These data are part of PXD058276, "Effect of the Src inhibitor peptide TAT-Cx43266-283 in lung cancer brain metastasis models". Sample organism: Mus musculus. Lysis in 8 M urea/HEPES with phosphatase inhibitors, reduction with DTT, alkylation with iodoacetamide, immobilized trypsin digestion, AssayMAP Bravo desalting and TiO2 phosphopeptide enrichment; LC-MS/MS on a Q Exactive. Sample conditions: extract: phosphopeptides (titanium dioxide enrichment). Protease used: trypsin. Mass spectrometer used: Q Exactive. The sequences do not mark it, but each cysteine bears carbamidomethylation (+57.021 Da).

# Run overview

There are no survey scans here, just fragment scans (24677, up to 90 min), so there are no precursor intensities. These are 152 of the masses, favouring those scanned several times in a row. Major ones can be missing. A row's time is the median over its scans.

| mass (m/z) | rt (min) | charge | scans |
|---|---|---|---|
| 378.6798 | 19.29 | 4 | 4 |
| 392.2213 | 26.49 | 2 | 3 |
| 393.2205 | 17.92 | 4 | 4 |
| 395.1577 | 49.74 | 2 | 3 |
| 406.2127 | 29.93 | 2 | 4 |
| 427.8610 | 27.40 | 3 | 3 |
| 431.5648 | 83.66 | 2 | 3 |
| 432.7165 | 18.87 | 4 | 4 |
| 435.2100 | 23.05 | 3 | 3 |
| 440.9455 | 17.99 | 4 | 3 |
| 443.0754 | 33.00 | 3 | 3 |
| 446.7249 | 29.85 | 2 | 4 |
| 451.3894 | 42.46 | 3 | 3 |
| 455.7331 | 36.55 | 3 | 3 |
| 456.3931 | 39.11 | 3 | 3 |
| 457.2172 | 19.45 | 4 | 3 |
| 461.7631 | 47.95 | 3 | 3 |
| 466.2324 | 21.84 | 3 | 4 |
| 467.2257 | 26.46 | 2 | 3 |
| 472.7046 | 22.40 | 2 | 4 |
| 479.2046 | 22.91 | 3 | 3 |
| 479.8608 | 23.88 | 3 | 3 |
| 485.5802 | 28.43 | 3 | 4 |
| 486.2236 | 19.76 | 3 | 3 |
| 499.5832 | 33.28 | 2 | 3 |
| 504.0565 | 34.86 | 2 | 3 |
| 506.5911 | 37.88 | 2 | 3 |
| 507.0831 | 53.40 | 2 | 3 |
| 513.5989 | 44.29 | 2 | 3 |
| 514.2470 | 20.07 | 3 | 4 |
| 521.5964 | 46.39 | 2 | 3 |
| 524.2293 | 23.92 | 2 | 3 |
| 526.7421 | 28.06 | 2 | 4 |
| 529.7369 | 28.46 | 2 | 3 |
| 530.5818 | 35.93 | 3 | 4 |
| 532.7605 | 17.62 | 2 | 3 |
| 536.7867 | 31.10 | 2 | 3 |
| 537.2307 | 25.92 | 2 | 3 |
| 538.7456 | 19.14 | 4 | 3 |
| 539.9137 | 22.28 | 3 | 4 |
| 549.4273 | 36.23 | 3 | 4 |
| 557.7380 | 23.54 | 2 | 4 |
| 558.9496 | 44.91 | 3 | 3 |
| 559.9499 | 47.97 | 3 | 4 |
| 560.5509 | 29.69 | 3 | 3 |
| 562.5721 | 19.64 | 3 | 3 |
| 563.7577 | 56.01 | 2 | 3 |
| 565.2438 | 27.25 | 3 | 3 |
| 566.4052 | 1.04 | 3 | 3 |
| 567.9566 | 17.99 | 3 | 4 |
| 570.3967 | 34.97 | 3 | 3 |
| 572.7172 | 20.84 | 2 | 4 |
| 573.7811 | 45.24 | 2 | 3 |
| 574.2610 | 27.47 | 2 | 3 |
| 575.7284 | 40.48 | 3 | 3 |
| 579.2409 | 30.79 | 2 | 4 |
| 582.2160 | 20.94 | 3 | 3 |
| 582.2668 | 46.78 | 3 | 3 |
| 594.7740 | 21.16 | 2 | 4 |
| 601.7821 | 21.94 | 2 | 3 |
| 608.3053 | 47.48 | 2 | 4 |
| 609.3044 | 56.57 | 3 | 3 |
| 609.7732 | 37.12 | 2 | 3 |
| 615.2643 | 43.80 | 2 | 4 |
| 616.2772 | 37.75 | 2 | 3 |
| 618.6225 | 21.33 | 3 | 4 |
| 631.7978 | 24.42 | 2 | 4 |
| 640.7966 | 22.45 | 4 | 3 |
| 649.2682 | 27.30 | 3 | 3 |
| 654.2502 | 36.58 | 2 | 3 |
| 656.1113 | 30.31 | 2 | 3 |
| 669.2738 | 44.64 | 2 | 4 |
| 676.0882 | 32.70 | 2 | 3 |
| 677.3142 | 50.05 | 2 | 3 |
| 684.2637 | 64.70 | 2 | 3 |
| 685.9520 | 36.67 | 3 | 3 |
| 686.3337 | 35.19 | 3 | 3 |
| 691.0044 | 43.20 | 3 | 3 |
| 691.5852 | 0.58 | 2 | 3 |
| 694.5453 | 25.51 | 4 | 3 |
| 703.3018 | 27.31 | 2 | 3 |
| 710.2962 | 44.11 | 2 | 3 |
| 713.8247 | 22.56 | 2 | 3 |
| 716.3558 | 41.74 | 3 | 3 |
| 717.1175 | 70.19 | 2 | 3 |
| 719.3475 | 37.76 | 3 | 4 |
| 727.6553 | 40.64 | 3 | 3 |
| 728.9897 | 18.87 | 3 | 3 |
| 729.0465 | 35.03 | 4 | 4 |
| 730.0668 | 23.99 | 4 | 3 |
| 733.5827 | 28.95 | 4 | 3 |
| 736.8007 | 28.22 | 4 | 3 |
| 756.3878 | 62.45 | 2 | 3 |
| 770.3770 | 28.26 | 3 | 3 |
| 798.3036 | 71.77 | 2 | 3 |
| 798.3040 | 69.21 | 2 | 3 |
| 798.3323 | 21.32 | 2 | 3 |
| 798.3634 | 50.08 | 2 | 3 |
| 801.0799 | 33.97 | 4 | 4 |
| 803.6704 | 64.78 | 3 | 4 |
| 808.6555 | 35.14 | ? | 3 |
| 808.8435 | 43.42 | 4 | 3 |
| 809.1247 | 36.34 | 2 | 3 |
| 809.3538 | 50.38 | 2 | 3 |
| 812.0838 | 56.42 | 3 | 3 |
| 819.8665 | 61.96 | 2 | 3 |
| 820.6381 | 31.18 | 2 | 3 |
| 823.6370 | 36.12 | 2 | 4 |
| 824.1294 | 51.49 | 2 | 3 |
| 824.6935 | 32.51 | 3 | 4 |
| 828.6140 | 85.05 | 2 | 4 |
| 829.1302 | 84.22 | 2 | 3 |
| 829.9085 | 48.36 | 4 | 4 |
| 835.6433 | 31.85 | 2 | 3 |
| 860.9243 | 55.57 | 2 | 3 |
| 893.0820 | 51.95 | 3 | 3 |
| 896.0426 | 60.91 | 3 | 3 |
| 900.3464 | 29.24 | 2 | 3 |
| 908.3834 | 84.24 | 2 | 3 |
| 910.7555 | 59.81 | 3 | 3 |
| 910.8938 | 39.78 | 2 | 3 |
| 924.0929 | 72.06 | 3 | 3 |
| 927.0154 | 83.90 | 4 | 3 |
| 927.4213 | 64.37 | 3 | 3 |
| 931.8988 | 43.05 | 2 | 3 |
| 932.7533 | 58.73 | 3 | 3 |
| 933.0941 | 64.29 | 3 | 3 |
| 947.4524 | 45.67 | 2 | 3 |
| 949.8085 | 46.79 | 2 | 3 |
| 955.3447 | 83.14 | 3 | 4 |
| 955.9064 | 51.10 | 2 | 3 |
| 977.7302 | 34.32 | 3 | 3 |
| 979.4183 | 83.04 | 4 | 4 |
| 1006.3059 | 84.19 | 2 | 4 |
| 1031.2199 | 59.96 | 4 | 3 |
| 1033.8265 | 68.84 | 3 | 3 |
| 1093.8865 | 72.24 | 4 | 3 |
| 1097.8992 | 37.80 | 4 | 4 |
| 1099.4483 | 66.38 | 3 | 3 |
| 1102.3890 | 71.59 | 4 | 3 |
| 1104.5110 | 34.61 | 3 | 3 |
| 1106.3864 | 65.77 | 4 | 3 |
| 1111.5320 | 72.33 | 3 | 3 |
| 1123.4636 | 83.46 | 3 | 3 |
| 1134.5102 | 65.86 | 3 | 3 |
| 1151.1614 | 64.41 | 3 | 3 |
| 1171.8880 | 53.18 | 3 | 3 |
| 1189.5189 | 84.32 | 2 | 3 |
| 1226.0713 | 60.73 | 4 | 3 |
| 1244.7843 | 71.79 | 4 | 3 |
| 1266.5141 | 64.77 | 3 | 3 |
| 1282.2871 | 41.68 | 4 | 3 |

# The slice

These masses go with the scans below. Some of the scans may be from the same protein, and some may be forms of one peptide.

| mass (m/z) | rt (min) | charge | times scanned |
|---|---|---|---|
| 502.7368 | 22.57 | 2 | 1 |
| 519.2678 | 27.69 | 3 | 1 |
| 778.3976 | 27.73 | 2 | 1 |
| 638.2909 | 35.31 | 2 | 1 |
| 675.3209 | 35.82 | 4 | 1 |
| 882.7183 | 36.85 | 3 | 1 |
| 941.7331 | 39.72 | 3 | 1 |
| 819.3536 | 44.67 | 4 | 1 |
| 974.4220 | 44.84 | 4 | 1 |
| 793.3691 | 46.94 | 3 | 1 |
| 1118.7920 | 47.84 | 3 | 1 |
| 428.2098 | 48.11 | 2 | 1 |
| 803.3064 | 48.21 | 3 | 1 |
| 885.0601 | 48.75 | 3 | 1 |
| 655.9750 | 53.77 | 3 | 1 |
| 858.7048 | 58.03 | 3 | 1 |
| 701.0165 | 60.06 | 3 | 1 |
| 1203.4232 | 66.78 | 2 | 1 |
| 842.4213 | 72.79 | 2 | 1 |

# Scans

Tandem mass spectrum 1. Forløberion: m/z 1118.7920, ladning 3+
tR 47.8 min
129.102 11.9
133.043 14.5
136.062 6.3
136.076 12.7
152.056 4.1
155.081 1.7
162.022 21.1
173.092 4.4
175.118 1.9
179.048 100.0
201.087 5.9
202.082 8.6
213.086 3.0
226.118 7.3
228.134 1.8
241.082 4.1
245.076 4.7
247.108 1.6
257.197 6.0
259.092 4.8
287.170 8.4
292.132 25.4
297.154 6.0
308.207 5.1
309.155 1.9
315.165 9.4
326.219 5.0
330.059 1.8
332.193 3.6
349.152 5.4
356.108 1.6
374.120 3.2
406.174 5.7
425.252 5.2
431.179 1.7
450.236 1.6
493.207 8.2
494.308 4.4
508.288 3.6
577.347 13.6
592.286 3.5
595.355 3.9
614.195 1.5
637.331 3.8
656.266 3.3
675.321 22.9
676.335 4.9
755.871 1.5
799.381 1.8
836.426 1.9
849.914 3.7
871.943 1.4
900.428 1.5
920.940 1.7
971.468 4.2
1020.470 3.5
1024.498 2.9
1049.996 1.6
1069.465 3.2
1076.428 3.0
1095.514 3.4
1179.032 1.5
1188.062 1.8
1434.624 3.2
Matched peaks: 179.05 = y1 | 292.13 = y2 | 675.32 = b6-H3PO4 | 133.04 = Imm-C(cam) | 136.08 = Imm-Y | 129.10 = b2++ | 315.17 = SGGL internal | 202.08 = SGG internal | 493.21 = y5 | 226.12 = PQ internal | 297.15 = PQA internal | 257.20 = b2 | 201.09 = AE internal | 406.17 = y4 | 349.15 = y3 | 425.25 = PQAK internal | 326.22 = b3-H3PO4 | 259.09 = EE internal | 245.08 = ED internal | 173.09 = AE-CO internal | 494.31 = b5-H3PO4 | 971.47 = b9-H3PO4 | 241.08 = EE-H2O internal | 637.33 = PQAKPD internal | 849.91 = b17-H3PO4++ | 592.29 = b5 | 656.27 = y6 | 374.12 = EED internal | 213.09 = PD internal | 228.13 = GGL internal | 920.94 = b19-H3PO4++ | 356.11 = EED-H2O internal | 1179.03 = b23-H3PO4++ | 755.87 = b15-H3PO4++ | 900.43 = b8-H3PO4
Top hit: KKS[Phospho]PAT[Phospho]PQAKPDGAAGMAAEEEEDEYSGGLC
Estimated probability: 0.99
Also possible: none

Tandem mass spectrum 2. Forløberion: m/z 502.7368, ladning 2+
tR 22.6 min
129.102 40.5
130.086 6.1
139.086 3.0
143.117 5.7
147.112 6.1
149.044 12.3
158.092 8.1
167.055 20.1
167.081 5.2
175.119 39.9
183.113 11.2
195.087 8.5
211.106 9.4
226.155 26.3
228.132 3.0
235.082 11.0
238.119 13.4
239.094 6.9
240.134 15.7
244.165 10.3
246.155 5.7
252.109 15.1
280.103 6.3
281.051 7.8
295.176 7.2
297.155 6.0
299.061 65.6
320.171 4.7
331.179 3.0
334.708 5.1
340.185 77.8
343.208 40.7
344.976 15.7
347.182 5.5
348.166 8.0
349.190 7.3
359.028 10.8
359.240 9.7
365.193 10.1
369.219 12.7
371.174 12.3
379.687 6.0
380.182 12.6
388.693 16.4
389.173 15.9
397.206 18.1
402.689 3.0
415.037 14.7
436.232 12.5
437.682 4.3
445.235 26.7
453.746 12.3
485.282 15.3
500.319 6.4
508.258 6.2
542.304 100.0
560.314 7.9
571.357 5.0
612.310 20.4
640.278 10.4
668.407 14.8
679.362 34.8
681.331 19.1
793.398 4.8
Matched peaks: 542.30 = y6-H3PO4 | 340.19 = y7-H3PO4++ | 175.12 = y1 | 679.36 = y7-H3PO4 | 397.21 = y8-H3PO4++ | 389.17 = y7++ | 485.28 = y5-H3PO4 | 252.11 = NH internal | 453.75 = precursor-H3PO4++ | 640.28 = y6 | 365.19 = b3 | 359.24 = y3 | 211.11 = b2-NH3 | 195.09 = HG internal | 158.09 = y1-NH3 | 348.17 = b3-NH3 | 246.16 = y2 | 347.18 = b3-H2O | 793.40 = y8-H3PO4 | 437.68 = y8-NH3++ | 331.18 = b7-H3PO4++ | 228.13 = b2
Top hit: INHGGS[Phospho]LAR
Estimated probability: 0.99
Also possible: none

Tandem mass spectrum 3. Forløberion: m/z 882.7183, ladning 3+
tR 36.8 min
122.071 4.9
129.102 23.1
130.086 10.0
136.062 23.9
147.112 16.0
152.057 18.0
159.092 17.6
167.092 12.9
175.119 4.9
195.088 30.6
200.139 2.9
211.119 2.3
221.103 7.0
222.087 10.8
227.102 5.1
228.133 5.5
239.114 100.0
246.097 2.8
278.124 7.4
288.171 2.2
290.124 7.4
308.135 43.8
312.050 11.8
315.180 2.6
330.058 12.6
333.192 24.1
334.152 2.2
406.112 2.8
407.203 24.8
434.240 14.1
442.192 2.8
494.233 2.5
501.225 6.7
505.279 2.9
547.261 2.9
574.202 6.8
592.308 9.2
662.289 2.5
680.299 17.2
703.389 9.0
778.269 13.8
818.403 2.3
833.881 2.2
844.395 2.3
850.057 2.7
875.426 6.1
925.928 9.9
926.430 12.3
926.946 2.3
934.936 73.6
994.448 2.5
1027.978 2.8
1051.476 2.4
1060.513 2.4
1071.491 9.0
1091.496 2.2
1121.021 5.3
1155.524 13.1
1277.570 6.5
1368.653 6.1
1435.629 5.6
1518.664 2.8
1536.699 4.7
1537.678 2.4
Matched peaks: 239.11 = b2 | 934.94 = y18++ | 308.14 = b3-H3PO4 | 407.20 = b4-H3PO4 | 333.19 = y2 | 129.10 = y1-H2O | 159.09 = Imm-W | 680.30 = b7-H3PO4 | 147.11 = y1 | 434.24 = y3 | 778.27 = b7 | 1155.52 = y23-H3PO4++ | 926.43 = y18-NH3++ | 130.09 = y1-NH3 | 925.93 = y18-H2O++ | 592.31 = y5 | 1071.49 = y21++ | 221.10 = b2-H2O | 574.20 = b5-H2O | 501.23 = PSCR internal | 1277.57 = b12-H3PO4 | 875.43 = y8 | 1368.65 = y14 | 1121.02 = y22++ | 227.10 = PE internal | 505.28 = y4 | 1027.98 = y20++ | 406.11 = b3 | 850.06 = precursor-H3PO4+++ | 315.18 = y2-H2O | 494.23 = b5-H3PO4 | 1060.51 = y10 | 211.12 = a2 | 818.40 = y7
Top hit: THS[Phospho]VSADPSCRPGPGGQGPESATWK
Estimated probability: 0.99
Also possible: none

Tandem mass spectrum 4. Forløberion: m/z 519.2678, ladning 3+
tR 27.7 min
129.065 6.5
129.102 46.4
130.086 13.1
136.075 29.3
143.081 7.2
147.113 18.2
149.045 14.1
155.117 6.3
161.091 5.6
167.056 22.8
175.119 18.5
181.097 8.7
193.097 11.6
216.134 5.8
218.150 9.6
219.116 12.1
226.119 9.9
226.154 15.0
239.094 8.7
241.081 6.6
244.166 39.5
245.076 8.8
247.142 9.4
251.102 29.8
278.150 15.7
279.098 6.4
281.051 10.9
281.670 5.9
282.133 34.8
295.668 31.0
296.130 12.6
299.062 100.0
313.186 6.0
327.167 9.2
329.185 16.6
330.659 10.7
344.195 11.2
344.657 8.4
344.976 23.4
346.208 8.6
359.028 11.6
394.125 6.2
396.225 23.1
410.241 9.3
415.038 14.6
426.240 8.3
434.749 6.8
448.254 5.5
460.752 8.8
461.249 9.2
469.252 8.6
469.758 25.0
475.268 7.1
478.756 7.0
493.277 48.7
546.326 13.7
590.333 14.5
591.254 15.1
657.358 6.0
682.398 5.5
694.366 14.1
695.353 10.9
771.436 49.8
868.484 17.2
Matched peaks: 771.44 = y7 | 493.28 = b5-H3PO4 | 129.10 = y1-H2O | 295.67 = b6-H3PO4++ | 396.23 = b4-H3PO4 | 147.11 = y1 | 868.48 = y8 | 329.19 = y3-NH3 | 591.25 = b5 | 590.33 = b6-H3PO4 | 546.33 = y5 | 130.09 = y1-NH3 | 296.13 = b5++ | 344.20 = b7-H3PO4++ | 218.15 = y2 | 247.14 = b5-H3PO4++ | 327.17 = PQT internal | 239.09 = b4-NH3++ | 346.21 = y3 | 344.66 = b6++ | 426.24 = y8-NH3++ | 434.75 = y8++ | 657.36 = y6-NH3 | 216.13 = b2
Top hit: SKT[Phospho]PPPPPQTVQAK
Estimated probability: 0.90
Also possible: S[Phospho]KTPPPPPQTVQAK - 0.10
These differ only in where the modification sits.

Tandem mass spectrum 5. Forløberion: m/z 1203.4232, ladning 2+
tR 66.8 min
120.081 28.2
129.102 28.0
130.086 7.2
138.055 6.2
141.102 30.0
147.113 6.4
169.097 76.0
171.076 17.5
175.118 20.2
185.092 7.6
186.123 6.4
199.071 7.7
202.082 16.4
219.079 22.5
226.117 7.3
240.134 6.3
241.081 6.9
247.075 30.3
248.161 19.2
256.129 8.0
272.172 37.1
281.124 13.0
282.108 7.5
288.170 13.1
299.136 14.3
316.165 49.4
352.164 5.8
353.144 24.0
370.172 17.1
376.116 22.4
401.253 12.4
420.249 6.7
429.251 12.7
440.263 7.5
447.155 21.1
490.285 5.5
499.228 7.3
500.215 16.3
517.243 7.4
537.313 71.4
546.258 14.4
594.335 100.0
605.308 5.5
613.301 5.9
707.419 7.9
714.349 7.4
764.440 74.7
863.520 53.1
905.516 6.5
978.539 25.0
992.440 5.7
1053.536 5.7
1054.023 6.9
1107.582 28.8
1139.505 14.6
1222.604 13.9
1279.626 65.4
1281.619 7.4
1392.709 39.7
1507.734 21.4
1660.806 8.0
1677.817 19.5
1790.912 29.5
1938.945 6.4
Matched peaks: 247.08 = b2 | 120.08 = Imm-F | 129.10 = y1-H2O | 219.08 = a2 | 376.12 = b3 | 447.16 = b4 | 248.16 = y2 | 1139.51 = y9 | 130.09 = y1-NH3 | 147.11 = y1 | 992.44 = y8 | 490.29 = y4 | 605.31 = y5
Top hit: DMEAIS[Phospho]EDT[Phospho]DFEEEDEITK
Estimated probability: 0.90
Also possible: none

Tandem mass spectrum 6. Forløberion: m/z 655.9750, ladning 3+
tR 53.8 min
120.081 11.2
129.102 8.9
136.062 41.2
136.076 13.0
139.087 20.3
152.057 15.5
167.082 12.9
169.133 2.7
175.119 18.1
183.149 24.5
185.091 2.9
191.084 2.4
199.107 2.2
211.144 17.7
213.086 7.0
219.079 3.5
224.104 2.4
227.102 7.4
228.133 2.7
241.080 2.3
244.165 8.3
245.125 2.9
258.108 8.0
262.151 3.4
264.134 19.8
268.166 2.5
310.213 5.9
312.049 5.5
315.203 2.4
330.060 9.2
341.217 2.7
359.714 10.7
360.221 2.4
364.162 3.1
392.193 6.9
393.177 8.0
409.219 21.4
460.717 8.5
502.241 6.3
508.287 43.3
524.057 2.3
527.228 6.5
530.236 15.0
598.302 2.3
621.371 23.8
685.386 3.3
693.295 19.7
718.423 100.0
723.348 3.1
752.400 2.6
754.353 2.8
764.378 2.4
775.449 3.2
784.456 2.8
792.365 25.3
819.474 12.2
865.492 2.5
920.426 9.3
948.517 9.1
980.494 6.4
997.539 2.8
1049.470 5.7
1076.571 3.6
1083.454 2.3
Matched peaks: 718.42 = y6 | 508.29 = y4 | 792.37 = b7-H3PO4 | 183.15 = PL-CO internal | 621.37 = y5 | 409.22 = y3 | 264.13 = b3-H3PO4 | 693.30 = b6-H3PO4 | 175.12 = y1 | 211.14 = PL internal | 530.24 = b5-H3PO4 | 136.08 = Imm-Y | 167.08 = b2-H3PO4 | 819.47 = y7 | 120.08 = Imm-F | 359.71 = y6++ | 920.43 = b8-H3PO4 | 948.52 = y8 | 460.72 = b8-H3PO4++ | 393.18 = b4-H3PO4 | 258.11 = QE internal | 227.10 = PE internal | 392.19 = y3-NH3 | 527.23 = PEHY internal | 310.21 = PLV internal | 1049.47 = b9-H3PO4 | 1076.57 = y9 | 262.15 = y2 | 364.16 = PEH internal | 723.35 = PPEHYV internal | 245.13 = y2-NH3 | 754.35 = PEHYVQ internal | 228.13 = VQ internal | 199.11 = TP internal
Top hit: S[Phospho]PPEHYVQETPLVFSR
Estimated probability: 0.99
Also possible: none

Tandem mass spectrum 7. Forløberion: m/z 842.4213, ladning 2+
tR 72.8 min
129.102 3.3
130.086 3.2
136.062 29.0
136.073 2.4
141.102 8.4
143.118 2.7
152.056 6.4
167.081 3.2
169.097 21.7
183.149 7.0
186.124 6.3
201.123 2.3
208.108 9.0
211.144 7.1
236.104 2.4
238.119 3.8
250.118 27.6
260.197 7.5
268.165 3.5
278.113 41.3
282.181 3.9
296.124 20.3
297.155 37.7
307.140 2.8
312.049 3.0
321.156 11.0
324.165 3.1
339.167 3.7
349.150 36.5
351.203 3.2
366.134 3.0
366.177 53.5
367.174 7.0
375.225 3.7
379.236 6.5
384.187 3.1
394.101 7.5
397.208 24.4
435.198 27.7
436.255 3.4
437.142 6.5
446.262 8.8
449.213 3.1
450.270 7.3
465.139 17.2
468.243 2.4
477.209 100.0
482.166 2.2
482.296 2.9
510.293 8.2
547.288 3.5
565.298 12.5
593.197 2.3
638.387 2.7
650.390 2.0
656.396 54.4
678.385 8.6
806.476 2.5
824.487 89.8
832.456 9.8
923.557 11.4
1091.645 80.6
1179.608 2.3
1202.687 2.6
Matched peaks: 824.49 = y8 | 1091.65 = y11 | 656.40 = y6 | 297.16 = PAQ internal | 397.21 = PLAD internal | 296.12 = b3-H3PO4 | 465.14 = b4 | 565.30 = PAPLAD internal | 923.56 = y9 | 446.26 = y4 | 510.29 = PLADL internal | 394.10 = b3 | 260.20 = y2 | 450.27 = PAPLA internal | 437.14 = a4 | 379.24 = PAPL internal | 282.18 = APL internal | 375.23 = y3 | 268.17 = PAV internal | 436.26 = PAVPA internal | 129.10 = y1-H2O | 130.09 = y1-NH3 | 638.39 = y6-H2O | 1202.69 = y12-NH3 | 806.48 = y8-H2O | 593.20 = b5
Top hit: [Acetyl]-SS[Phospho]PAQPAVPAPLADLK
Estimated probability: 0.60
Also possible: [Acetyl]-S[Phospho]SPAQPAVPAPLADLK - 0.35
These differ only in where the modification sits.

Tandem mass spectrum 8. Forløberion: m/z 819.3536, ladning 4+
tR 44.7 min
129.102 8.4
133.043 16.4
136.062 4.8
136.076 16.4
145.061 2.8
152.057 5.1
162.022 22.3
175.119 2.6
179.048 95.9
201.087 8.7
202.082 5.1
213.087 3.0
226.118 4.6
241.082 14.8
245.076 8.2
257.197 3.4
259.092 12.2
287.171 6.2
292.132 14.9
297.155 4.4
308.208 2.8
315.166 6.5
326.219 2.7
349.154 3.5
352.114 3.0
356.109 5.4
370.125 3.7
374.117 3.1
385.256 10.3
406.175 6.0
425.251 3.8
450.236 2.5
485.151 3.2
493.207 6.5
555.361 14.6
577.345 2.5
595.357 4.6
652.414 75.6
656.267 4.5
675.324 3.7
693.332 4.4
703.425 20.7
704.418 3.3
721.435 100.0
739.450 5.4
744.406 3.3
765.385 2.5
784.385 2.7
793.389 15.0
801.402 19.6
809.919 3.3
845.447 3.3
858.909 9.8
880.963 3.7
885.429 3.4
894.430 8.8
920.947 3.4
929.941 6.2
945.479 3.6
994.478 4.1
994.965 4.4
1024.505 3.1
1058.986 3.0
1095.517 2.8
Compared with scan 1, the neutral mass is about 79.97 Da lighter. The peaks in common include scan 1's b2, b2++, y1, y2, y3, y4, y5 and y6.
Matched peaks: 179.05 = y1 | 136.08 = Imm-Y | 133.04 = Imm-C(cam) | 793.39 = b16++ | 292.13 = y2 | 858.91 = b17++ | 894.43 = b18++ | 129.10 = b2++ | 493.21 = y5 | 315.17 = SGGL internal | 929.94 = b19++ | 406.18 = y4 | 356.11 = EED-H2O internal | 202.08 = SGG internal | 595.36 = b6-H3PO4 | 656.27 = y6 | 693.33 = b6 | 297.16 = PQA internal | 425.25 = PQAK internal | 880.96 = b19-H3PO4++ | 675.32 = b6-H2O | 945.48 = b20-H3PO4++ | 349.15 = y3 | 920.95 = b19-H2O++ | 257.20 = b2 | 885.43 = b18-H2O++ | 845.45 = b18-H3PO4++ | 809.92 = b17-H3PO4++ | 744.41 = b16-H3PO4++ | 374.12 = EED internal | 1058.99 = b21++ | 784.39 = b16-H2O++ | 326.22 = b3-H3PO4
Top hit: KKS[Phospho]PATPQAKPDGAAGMAAEEEEDEYSGGLC
Estimated probability: 0.90
Also possible: KKSPAT[Phospho]PQAKPDGAAGMAAEEEEDEYSGGLC - 0.05
These differ only in where the modification sits.

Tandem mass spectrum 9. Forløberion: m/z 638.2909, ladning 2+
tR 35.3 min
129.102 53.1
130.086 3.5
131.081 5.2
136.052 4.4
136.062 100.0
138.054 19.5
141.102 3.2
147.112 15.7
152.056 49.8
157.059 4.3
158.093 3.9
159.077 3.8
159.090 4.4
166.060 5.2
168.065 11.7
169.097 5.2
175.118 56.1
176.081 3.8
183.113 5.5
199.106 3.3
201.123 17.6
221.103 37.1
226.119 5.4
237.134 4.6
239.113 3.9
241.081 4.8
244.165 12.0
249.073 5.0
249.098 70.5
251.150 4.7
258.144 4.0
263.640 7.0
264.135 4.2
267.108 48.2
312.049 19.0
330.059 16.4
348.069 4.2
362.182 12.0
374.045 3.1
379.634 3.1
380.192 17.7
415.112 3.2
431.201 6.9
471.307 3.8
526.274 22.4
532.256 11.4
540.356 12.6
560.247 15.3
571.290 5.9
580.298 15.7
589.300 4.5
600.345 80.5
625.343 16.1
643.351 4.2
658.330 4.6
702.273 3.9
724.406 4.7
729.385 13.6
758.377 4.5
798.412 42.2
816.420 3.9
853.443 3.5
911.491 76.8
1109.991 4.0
Matched peaks: 600.35 = y5 | 911.49 = y8-H3PO4 | 249.10 = b2-H2O | 175.12 = y1 | 267.11 = b2 | 798.41 = y7-H3PO4 | 380.19 = b3 | 201.12 = SL internal | 729.39 = y6 | 362.18 = b3-H2O | 183.11 = SL-H2O internal | 226.12 = PQ internal | 251.15 = HL internal | 589.30 = precursor-H3PO4++ | 239.11 = a2 | 158.09 = y1-NH3
Top hit: EHLS[Phospho]EPQSLR
Estimated probability: 0.99
Also possible: none

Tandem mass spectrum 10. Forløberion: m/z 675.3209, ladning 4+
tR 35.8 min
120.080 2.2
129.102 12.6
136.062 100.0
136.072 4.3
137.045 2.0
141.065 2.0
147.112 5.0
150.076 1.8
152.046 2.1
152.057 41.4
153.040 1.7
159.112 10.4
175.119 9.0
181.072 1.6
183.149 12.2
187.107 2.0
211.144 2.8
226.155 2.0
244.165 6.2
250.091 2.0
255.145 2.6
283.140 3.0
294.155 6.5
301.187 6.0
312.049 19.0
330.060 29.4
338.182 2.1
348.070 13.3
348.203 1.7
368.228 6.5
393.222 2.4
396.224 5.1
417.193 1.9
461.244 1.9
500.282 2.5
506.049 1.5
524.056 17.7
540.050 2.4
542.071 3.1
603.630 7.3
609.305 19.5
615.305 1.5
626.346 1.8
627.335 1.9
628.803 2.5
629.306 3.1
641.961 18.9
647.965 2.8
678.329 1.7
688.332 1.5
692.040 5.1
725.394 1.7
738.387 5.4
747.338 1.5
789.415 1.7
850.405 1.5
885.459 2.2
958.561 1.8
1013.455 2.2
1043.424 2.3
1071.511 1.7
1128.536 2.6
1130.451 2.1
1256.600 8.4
Matched peaks: 129.10 = y1-H2O | 1256.60 = y13 | 368.23 = a5 | 244.17 = y2 | 738.39 = y7 | 396.22 = b5 | 147.11 = y1 | 629.31 = y13++ isotope | 283.14 = b4 | 1128.54 = y11 | 255.15 = a4 | 628.80 = y13++ | 885.46 = y8 | 120.08 = Imm-F | 226.16 = y2-H2O | 1071.51 = y10
Top hit: GGAPLPPSGS[Phospho]KDQAVGAGGEFGGHDKPK
Estimated probability: 0.45
Also possible: GGAPLPPS[Phospho]GSKDQAVGAGGEFGGHDKPK - 0.40
These differ only in where the modification sits.

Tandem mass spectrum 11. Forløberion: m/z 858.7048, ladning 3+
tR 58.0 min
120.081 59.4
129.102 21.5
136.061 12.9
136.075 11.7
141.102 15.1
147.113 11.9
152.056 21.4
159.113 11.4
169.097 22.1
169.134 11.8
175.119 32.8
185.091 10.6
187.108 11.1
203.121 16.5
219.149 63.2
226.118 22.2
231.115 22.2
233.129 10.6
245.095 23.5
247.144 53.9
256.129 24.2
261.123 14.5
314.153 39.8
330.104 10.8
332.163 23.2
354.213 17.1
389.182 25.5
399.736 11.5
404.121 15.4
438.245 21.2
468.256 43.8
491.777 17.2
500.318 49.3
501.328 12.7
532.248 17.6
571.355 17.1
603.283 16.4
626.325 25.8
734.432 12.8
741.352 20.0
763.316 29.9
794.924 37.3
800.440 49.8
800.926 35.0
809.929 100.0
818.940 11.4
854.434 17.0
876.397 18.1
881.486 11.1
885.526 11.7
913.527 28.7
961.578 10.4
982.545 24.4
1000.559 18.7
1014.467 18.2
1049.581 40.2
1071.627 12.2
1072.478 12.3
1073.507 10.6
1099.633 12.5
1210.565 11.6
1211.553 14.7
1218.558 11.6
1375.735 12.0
Matched peaks: 219.15 = a2 | 120.08 = Imm-F | 247.14 = b2 | 468.26 = y4 | 626.33 = y6 | 256.13 = PTG internal | 226.12 = y4-NH3++ | 129.10 = y1-H2O | 741.35 = y7 | 1014.47 = y9 | 854.43 = y8 | 404.12 = CDQ internal | 147.11 = y1 | 1218.56 = y11
Top hit: VFVCDQLES[Phospho]PTGFCLDSAPSHK
Estimated probability: 0.80
Also possible: VFVCDQLESPT[Phospho]GFCLDSAPSHK - 0.10
These differ only in where the modification sits.

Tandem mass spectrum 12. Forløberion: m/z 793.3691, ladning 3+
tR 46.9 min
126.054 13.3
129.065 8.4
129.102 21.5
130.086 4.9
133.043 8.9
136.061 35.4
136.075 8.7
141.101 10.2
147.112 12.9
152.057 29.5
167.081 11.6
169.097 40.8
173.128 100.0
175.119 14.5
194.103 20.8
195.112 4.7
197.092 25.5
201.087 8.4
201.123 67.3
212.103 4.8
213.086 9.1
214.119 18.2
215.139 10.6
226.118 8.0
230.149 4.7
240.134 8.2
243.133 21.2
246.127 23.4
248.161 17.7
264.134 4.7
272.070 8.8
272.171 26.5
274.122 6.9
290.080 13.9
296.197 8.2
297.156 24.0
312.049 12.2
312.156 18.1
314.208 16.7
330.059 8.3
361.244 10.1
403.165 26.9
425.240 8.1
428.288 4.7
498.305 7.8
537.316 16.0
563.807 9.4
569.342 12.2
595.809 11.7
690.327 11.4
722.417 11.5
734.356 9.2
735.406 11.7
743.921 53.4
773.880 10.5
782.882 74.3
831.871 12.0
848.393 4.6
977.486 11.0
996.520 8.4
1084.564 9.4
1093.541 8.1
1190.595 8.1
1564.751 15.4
Matched peaks: 173.13 = a2 | 782.88 = y14-H3PO4++ | 201.12 = b2 | 403.17 = LEC internal | 297.16 = PAQ internal | 129.10 = y1-H2O | 248.16 = y2 | 314.21 = b3 | 1564.75 = y14-H3PO4 | 147.11 = y1 | 569.34 = y5 | 831.87 = y14++ | 361.24 = y3 | 1084.56 = y9 | 734.36 = y13-H3PO4++ | 133.04 = Imm-C(cam) | 296.20 = b3-H2O | 425.24 = b4-H2O | 498.31 = y4 | 130.09 = y1-NH3 | 230.15 = y2-H2O
Top hit: SLLECIPAQS[Phospho]DEEKEAHITK
Estimated probability: 0.99
Also possible: none

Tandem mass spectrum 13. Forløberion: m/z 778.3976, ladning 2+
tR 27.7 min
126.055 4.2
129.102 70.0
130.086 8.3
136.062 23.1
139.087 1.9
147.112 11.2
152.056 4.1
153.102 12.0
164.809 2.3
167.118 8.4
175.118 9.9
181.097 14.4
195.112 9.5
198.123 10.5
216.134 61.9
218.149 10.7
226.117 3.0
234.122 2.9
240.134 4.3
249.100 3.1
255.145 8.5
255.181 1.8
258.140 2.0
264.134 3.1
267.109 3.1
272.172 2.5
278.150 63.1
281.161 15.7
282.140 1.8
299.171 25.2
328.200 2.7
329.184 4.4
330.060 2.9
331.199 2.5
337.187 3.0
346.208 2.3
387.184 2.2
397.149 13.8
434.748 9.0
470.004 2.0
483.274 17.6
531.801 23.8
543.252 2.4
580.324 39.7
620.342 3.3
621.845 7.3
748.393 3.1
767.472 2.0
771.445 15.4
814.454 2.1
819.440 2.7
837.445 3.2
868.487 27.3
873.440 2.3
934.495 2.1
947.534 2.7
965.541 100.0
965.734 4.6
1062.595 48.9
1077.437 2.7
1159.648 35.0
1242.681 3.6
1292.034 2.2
The same neutral mass as scan 4, in a different charge state and at about the same time. Recurring here: that scan's b2, y1, y2, y3, y8 and y8++.
Matched peaks: 965.54 = y9 | 129.10 = y1-H2O | 216.13 = b2 | 1062.60 = y10 | 580.32 = y11++ | 1159.65 = y11 | 868.49 = y8 | 299.17 = b3-H3PO4 | 531.80 = y10++ | 483.27 = y9++ | 397.15 = b3 | 147.11 = y1 | 218.15 = y2 | 198.12 = b2-H2O | 195.11 = PP internal | 434.75 = y8++ | 167.12 = PP-CO internal | 130.09 = y1-NH3 | 621.85 = y12-H3PO4++ | 329.18 = y3-NH3 | 1242.68 = y12-H3PO4 | 620.34 = PPPQTV internal | 226.12 = PQ internal | 947.53 = y9-H2O | 328.20 = y3-H2O | 346.21 = y3
Top hit: SKT[Phospho]PPPPPQTVQAK
Estimated probability: 0.99
Also possible: none

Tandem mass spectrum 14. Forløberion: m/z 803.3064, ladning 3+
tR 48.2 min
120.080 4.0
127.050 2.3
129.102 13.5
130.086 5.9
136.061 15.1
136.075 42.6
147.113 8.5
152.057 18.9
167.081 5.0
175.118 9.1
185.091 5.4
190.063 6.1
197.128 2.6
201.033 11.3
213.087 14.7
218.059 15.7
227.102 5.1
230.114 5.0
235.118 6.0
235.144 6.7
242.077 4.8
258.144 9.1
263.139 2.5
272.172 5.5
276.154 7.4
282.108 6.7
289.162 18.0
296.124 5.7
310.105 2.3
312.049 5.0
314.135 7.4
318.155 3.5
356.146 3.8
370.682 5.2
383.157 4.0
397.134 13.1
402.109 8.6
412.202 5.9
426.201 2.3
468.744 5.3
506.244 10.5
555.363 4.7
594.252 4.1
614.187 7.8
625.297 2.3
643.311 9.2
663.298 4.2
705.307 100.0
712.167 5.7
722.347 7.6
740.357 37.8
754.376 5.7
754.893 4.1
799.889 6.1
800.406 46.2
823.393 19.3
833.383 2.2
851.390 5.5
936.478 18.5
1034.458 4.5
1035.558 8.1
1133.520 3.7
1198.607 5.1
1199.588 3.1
Matched peaks: 136.08 = Imm-Y | 740.36 = y6 | 823.39 = y7-H3PO4 | 936.48 = y8-H3PO4 | 218.06 = b2 | 213.09 = PD internal | 129.10 = y1-H2O | 506.24 = y4 | 643.31 = y5 | 258.14 = y2-H2O | 402.11 = b4-H3PO4 | 147.11 = y1 | 1035.56 = y9-H3PO4 | 614.19 = b6-H3PO4 | 722.35 = y6-H2O | 314.14 = PDT internal | 276.15 = y2 | 235.14 = YV-CO internal | 190.06 = a2 | 799.89 = y14-H3PO4++ | 235.12 = PH internal | 412.20 = y7-H3PO4++ | 130.09 = y1-NH3 | 712.17 = b6 | 296.12 = PDT-H2O internal | 185.09 = PD-CO internal | 468.74 = y8-H3PO4++ | 370.68 = y6++ | 1198.61 = y10-H3PO4 | 1034.46 = y8 | 663.30 = PDTSYV internal | 594.25 = PHTEE internal | 1133.52 = y9 | 263.14 = YV internal | 625.30 = y5-H2O
Top hit: GCDS[Phospho]PDPDTSYVLT[Phospho]PHTEEK
Estimated probability: 0.99
Also possible: none

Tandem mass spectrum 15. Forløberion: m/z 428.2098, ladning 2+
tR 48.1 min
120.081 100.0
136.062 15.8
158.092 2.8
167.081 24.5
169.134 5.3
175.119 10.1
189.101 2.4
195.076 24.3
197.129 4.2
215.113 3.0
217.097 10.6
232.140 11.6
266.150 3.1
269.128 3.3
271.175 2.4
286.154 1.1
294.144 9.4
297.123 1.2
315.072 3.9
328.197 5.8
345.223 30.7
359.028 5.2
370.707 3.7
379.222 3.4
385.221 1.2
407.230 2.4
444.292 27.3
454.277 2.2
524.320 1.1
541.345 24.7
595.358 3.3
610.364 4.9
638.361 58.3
Matched peaks: 120.08 = Imm-F | 345.22 = y3 | 444.29 = y4 | 541.35 = y5 | 232.14 = y2 | 217.10 = b2-H3PO4 | 175.12 = y1 | 328.20 = y3-NH3 | 169.13 = PV-CO internal | 610.36 = y6-H3PO4 | 197.13 = PV internal | 315.07 = b2 | 379.22 = precursor-H3PO4++ | 215.11 = y2-NH3 | 158.09 = y1-NH3 | 271.18 = y5++ | 524.32 = y5-NH3
Top hit: FS[Phospho]PVLGR
Estimated probability: 0.99
Also possible: none

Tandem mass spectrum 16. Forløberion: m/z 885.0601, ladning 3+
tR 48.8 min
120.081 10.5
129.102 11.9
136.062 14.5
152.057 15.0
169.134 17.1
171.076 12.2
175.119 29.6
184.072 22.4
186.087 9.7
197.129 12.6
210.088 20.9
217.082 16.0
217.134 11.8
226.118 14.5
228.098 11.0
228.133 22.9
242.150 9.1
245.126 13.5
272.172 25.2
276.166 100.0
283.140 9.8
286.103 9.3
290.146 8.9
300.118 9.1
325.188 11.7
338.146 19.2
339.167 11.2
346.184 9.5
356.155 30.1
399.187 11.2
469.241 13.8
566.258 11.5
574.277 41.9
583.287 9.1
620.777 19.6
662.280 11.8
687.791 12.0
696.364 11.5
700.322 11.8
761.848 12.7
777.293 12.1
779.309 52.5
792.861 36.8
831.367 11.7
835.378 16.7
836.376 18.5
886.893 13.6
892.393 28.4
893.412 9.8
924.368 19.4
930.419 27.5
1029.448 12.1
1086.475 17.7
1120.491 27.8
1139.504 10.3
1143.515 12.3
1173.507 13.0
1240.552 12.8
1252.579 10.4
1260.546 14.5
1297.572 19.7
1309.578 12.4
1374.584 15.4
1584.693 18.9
Matched peaks: 276.17 = y2 | 779.31 = y7 | 792.86 = y15++ | 356.16 = b4-H3PO4 | 175.12 = y1 | 892.39 = y8 | 930.42 = y18++ | 228.13 = LN internal | 836.38 = y16++ | 1086.48 = y10 | 217.08 = DT internal | 1374.58 = y13 | 1260.55 = y12 | 469.24 = b5-H3PO4 | 886.89 = y17++ | 1173.51 = y11 | 171.08 = b2-H3PO4 | 1029.45 = y9 | 687.79 = y13++ | 325.19 = PIN internal | 696.36 = b7-H3PO4 | 228.10 = b3-H3PO4 | 186.09 = GQ internal | 583.29 = b6-H3PO4 | 242.15 = QL internal
Top hit: S[Phospho]TGQLNLSTSPINSSGHLGCNGDTR
Estimated probability: 0.65
Also possible: ST[Phospho]GQLNLSTSPINSSGHLGCNGDTR - 0.35
These differ only in where the modification sits.

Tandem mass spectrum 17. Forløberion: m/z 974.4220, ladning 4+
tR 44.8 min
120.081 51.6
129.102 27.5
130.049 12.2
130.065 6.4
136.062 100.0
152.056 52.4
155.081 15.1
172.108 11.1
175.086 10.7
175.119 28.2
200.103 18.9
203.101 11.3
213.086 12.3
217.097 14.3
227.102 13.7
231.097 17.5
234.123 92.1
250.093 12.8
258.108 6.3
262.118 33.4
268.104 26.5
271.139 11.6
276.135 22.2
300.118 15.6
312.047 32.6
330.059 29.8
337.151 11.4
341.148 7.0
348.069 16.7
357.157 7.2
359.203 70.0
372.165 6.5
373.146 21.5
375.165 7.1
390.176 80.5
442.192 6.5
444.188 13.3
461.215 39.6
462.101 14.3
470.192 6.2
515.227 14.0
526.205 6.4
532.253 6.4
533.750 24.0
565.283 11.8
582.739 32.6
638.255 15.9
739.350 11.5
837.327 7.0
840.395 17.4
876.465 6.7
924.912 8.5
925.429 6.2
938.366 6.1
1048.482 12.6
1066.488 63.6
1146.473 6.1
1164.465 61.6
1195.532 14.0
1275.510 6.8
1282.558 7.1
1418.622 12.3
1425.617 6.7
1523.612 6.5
Matched peaks: 234.12 = a2 | 390.18 = b3 | 359.20 = y3 | 1066.49 = y10-H3PO4 | 1164.47 = y10 | 120.08 = Imm-F | 461.22 = b4 | 262.12 = b2 | 582.74 = y10++ | 175.12 = y1 | 533.75 = y10-H3PO4++ | 276.14 = FQ internal | 373.15 = b3-NH3 | 200.10 = QA internal | 231.10 = TE internal | 840.40 = y8-H3PO4 | 638.26 = y11-H2O++ | 515.23 = b5-NH3 | 1195.53 = y11-H3PO4 | 227.10 = EP internal | 444.19 = b4-NH3 | 213.09 = TE-H2O internal | 565.28 = y5-H3PO4 | 271.14 = QAA internal | 739.35 = y7-H3PO4 | 203.10 = TE-CO internal | 172.11 = QA-CO internal | 837.33 = y7 | 1275.51 = y11-H2O | 1425.62 = y13-H3PO4 | 372.17 = b3-H2O | 1523.61 = y13 | 532.25 = b5 | 526.21 = y4 | 258.11 = EQ internal | 938.37 = y8 | 1146.47 = y10-H2O
Top hit: NFQAATESISNSENIHNGSLEQTEEPETSSHS[Phospho]PSR
Estimated probability: 0.85
Also possible: none

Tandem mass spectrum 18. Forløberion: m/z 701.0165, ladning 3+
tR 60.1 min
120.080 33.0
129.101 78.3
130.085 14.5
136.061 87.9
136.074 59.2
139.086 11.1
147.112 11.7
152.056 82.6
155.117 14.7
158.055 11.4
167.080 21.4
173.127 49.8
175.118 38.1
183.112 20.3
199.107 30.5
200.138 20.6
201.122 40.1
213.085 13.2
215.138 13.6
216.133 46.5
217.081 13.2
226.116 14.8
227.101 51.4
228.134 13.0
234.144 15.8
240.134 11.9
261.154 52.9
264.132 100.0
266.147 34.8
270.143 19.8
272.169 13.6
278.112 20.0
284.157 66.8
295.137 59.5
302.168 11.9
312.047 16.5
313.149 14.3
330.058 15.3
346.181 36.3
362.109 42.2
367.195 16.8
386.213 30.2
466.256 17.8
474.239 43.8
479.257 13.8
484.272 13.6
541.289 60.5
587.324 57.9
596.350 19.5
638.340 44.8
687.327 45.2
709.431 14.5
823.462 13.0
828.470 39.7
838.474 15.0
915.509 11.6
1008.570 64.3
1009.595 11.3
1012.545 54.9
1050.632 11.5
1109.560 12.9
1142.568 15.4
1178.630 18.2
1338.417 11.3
Matched peaks: 284.16 = b3-H2O | 541.29 = y10-H3PO4++ | 295.14 = PSQ-H2O internal | 587.32 = y5 | 1012.55 = y9 | 173.13 = a2 | 687.33 = y12++ | 638.34 = y12-H3PO4++ | 474.24 = y4 | 362.11 = PPS[Phospho] internal | 201.12 = b2 | 828.47 = y7 | 175.12 = y1 | 346.18 = y3 | 183.11 = b2-H2O | 1178.63 = y11-H3PO4 | 313.15 = PSQ internal | 484.27 = b5-H2O | 302.17 = b3
Top hit: LSTVTPEPPS[Phospho]PSQLLQNGR
Estimated probability: 0.99
Also possible: none

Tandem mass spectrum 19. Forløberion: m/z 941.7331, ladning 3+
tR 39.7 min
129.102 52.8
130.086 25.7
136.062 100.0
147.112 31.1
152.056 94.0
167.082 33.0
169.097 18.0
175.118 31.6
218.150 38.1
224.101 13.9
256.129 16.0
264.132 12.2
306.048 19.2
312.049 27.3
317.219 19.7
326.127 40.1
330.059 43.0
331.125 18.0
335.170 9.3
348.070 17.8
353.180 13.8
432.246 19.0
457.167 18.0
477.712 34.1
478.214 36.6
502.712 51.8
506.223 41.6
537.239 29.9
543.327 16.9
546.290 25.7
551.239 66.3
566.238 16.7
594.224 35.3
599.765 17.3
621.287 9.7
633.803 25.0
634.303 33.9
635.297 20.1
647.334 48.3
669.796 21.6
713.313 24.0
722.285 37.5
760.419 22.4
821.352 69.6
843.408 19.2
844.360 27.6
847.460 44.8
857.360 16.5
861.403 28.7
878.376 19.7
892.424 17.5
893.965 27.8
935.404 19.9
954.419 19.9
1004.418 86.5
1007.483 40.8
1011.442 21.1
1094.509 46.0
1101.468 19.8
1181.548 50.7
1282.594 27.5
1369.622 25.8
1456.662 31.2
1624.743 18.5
Matched peaks: 1004.42 = b10-H3PO4 | 821.35 = b7 | 551.24 = b11-H3PO4++ | 129.10 = y1-H2O | 502.71 = b10-H3PO4++ | 1181.55 = y11 | 647.33 = y6 | 1094.51 = y10 | 1007.48 = y9 | 326.13 = b3 | 218.15 = y2 | 722.29 = b6 | 594.22 = b5 | 1456.66 = y14 | 147.11 = y1 | 861.40 = y17++ | 1282.59 = y12 | 1369.62 = y13 | 130.09 = y1-NH3 | 546.29 = y5 | 760.42 = y7 | 935.40 = b9 | 1101.47 = b11-H3PO4 | 878.38 = b8 | 317.22 = y3 | 432.25 = y4 | 1624.74 = y16 | 457.17 = b4 | 331.13 = TND internal | 169.10 = PA internal | 599.77 = b12-H3PO4++ | 256.13 = PAS internal | 353.18 = PPAS internal
Top hit: GMHMHQVGGS[Phospho]PPASSTSSCSLTNDVAK
Estimated probability: 0.99
Also possible: none

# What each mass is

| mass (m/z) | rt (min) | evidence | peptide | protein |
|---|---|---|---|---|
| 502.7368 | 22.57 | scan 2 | INHGGS[Phospho]LAR | Fryl |
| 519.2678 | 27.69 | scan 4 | SKT[Phospho]PPPPPQTVQAK (site uncertain) | Apc |
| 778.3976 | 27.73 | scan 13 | SKT[Phospho]PPPPPQTVQAK | Apc |
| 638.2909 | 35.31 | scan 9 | EHLS[Phospho]EPQSLR | Arfgef3 |
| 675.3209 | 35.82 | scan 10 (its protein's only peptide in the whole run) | GGAPLPPSGS[Phospho]KDQAVGAGGEFGGHDKPK (site uncertain) | Slc32a1 (rests on one peptide) |
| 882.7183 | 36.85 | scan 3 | THS[Phospho]VSADPSCRPGPGGQGPESATWK | Carmil2 |
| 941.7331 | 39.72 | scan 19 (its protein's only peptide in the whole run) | GMHMHQVGGS[Phospho]PPASSTSSCSLTNDVAK | Rptor (rests on one peptide) |
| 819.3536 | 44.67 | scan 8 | KKS[Phospho]PATPQAKPDGAAGMAAEEEEDEYSGGLC (site uncertain) | Napg |
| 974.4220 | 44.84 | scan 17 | NFQAATESISNSENIHNGSLEQTEEPETSSHS[Phospho]PSR | Fam193a |
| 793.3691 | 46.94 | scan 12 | SLLECIPAQS[Phospho]DEEKEAHITK | Arid4b |
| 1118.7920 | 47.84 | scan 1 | KKS[Phospho]PAT[Phospho]PQAKPDGAAGMAAEEEEDEYSGGLC | Napg |
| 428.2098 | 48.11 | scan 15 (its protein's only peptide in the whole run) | FS[Phospho]PVLGR | Aaas (rests on one peptide) |
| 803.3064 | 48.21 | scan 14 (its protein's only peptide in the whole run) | GCDS[Phospho]PDPDTSYVLT[Phospho]PHTEEK | Mef2a (rests on one peptide) |
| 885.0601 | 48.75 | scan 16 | S[Phospho]TGQLNLSTSPINSSGHLGCNGDTR (site uncertain) | Fryl |
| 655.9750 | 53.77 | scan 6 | S[Phospho]PPEHYVQETPLVFSR | Apc |
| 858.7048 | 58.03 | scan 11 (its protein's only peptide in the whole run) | VFVCDQLES[Phospho]PTGFCLDSAPSHK (site uncertain) | Clmn (rests on one peptide) |
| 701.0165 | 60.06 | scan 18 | LSTVTPEPPS[Phospho]PSQLLQNGR | Fam193a |
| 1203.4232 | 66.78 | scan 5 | DMEAIS[Phospho]EDT[Phospho]DFEEEDEITK | Arid4b |
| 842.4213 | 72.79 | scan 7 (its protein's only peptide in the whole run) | [Acetyl]-SS[Phospho]PAQPAVPAPLADLK (site uncertain) | Aldh1a1 (rests on one peptide) |

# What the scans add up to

- Scans 2 and 16: 2 peptides of FRY like transcription coactivator (Fryl, F8VQ05). These scans cover residues 1915-1939 and 1968-1976 of its 3007 residues.
- Scans 4, 6 and 13: 2 peptides of Adenomatous polyposis coli protein (Apc, Q61315). These scans cover residues 1370-1385 and 1435-1448 of its 2845 residues.
- Scans 5 and 12: 2 peptides of AT-rich interactive domain-containing protein 4B (Arid4b, A2CG63). These scans cover residues 473-492 and 785-803 of its 1314 residues.
- Scans 17 and 18: 2 peptides of Protein FAM193A (Fam193a, Q8CGI1). These scans cover residues 960-994 and 1127-1145 of its 1231 residues.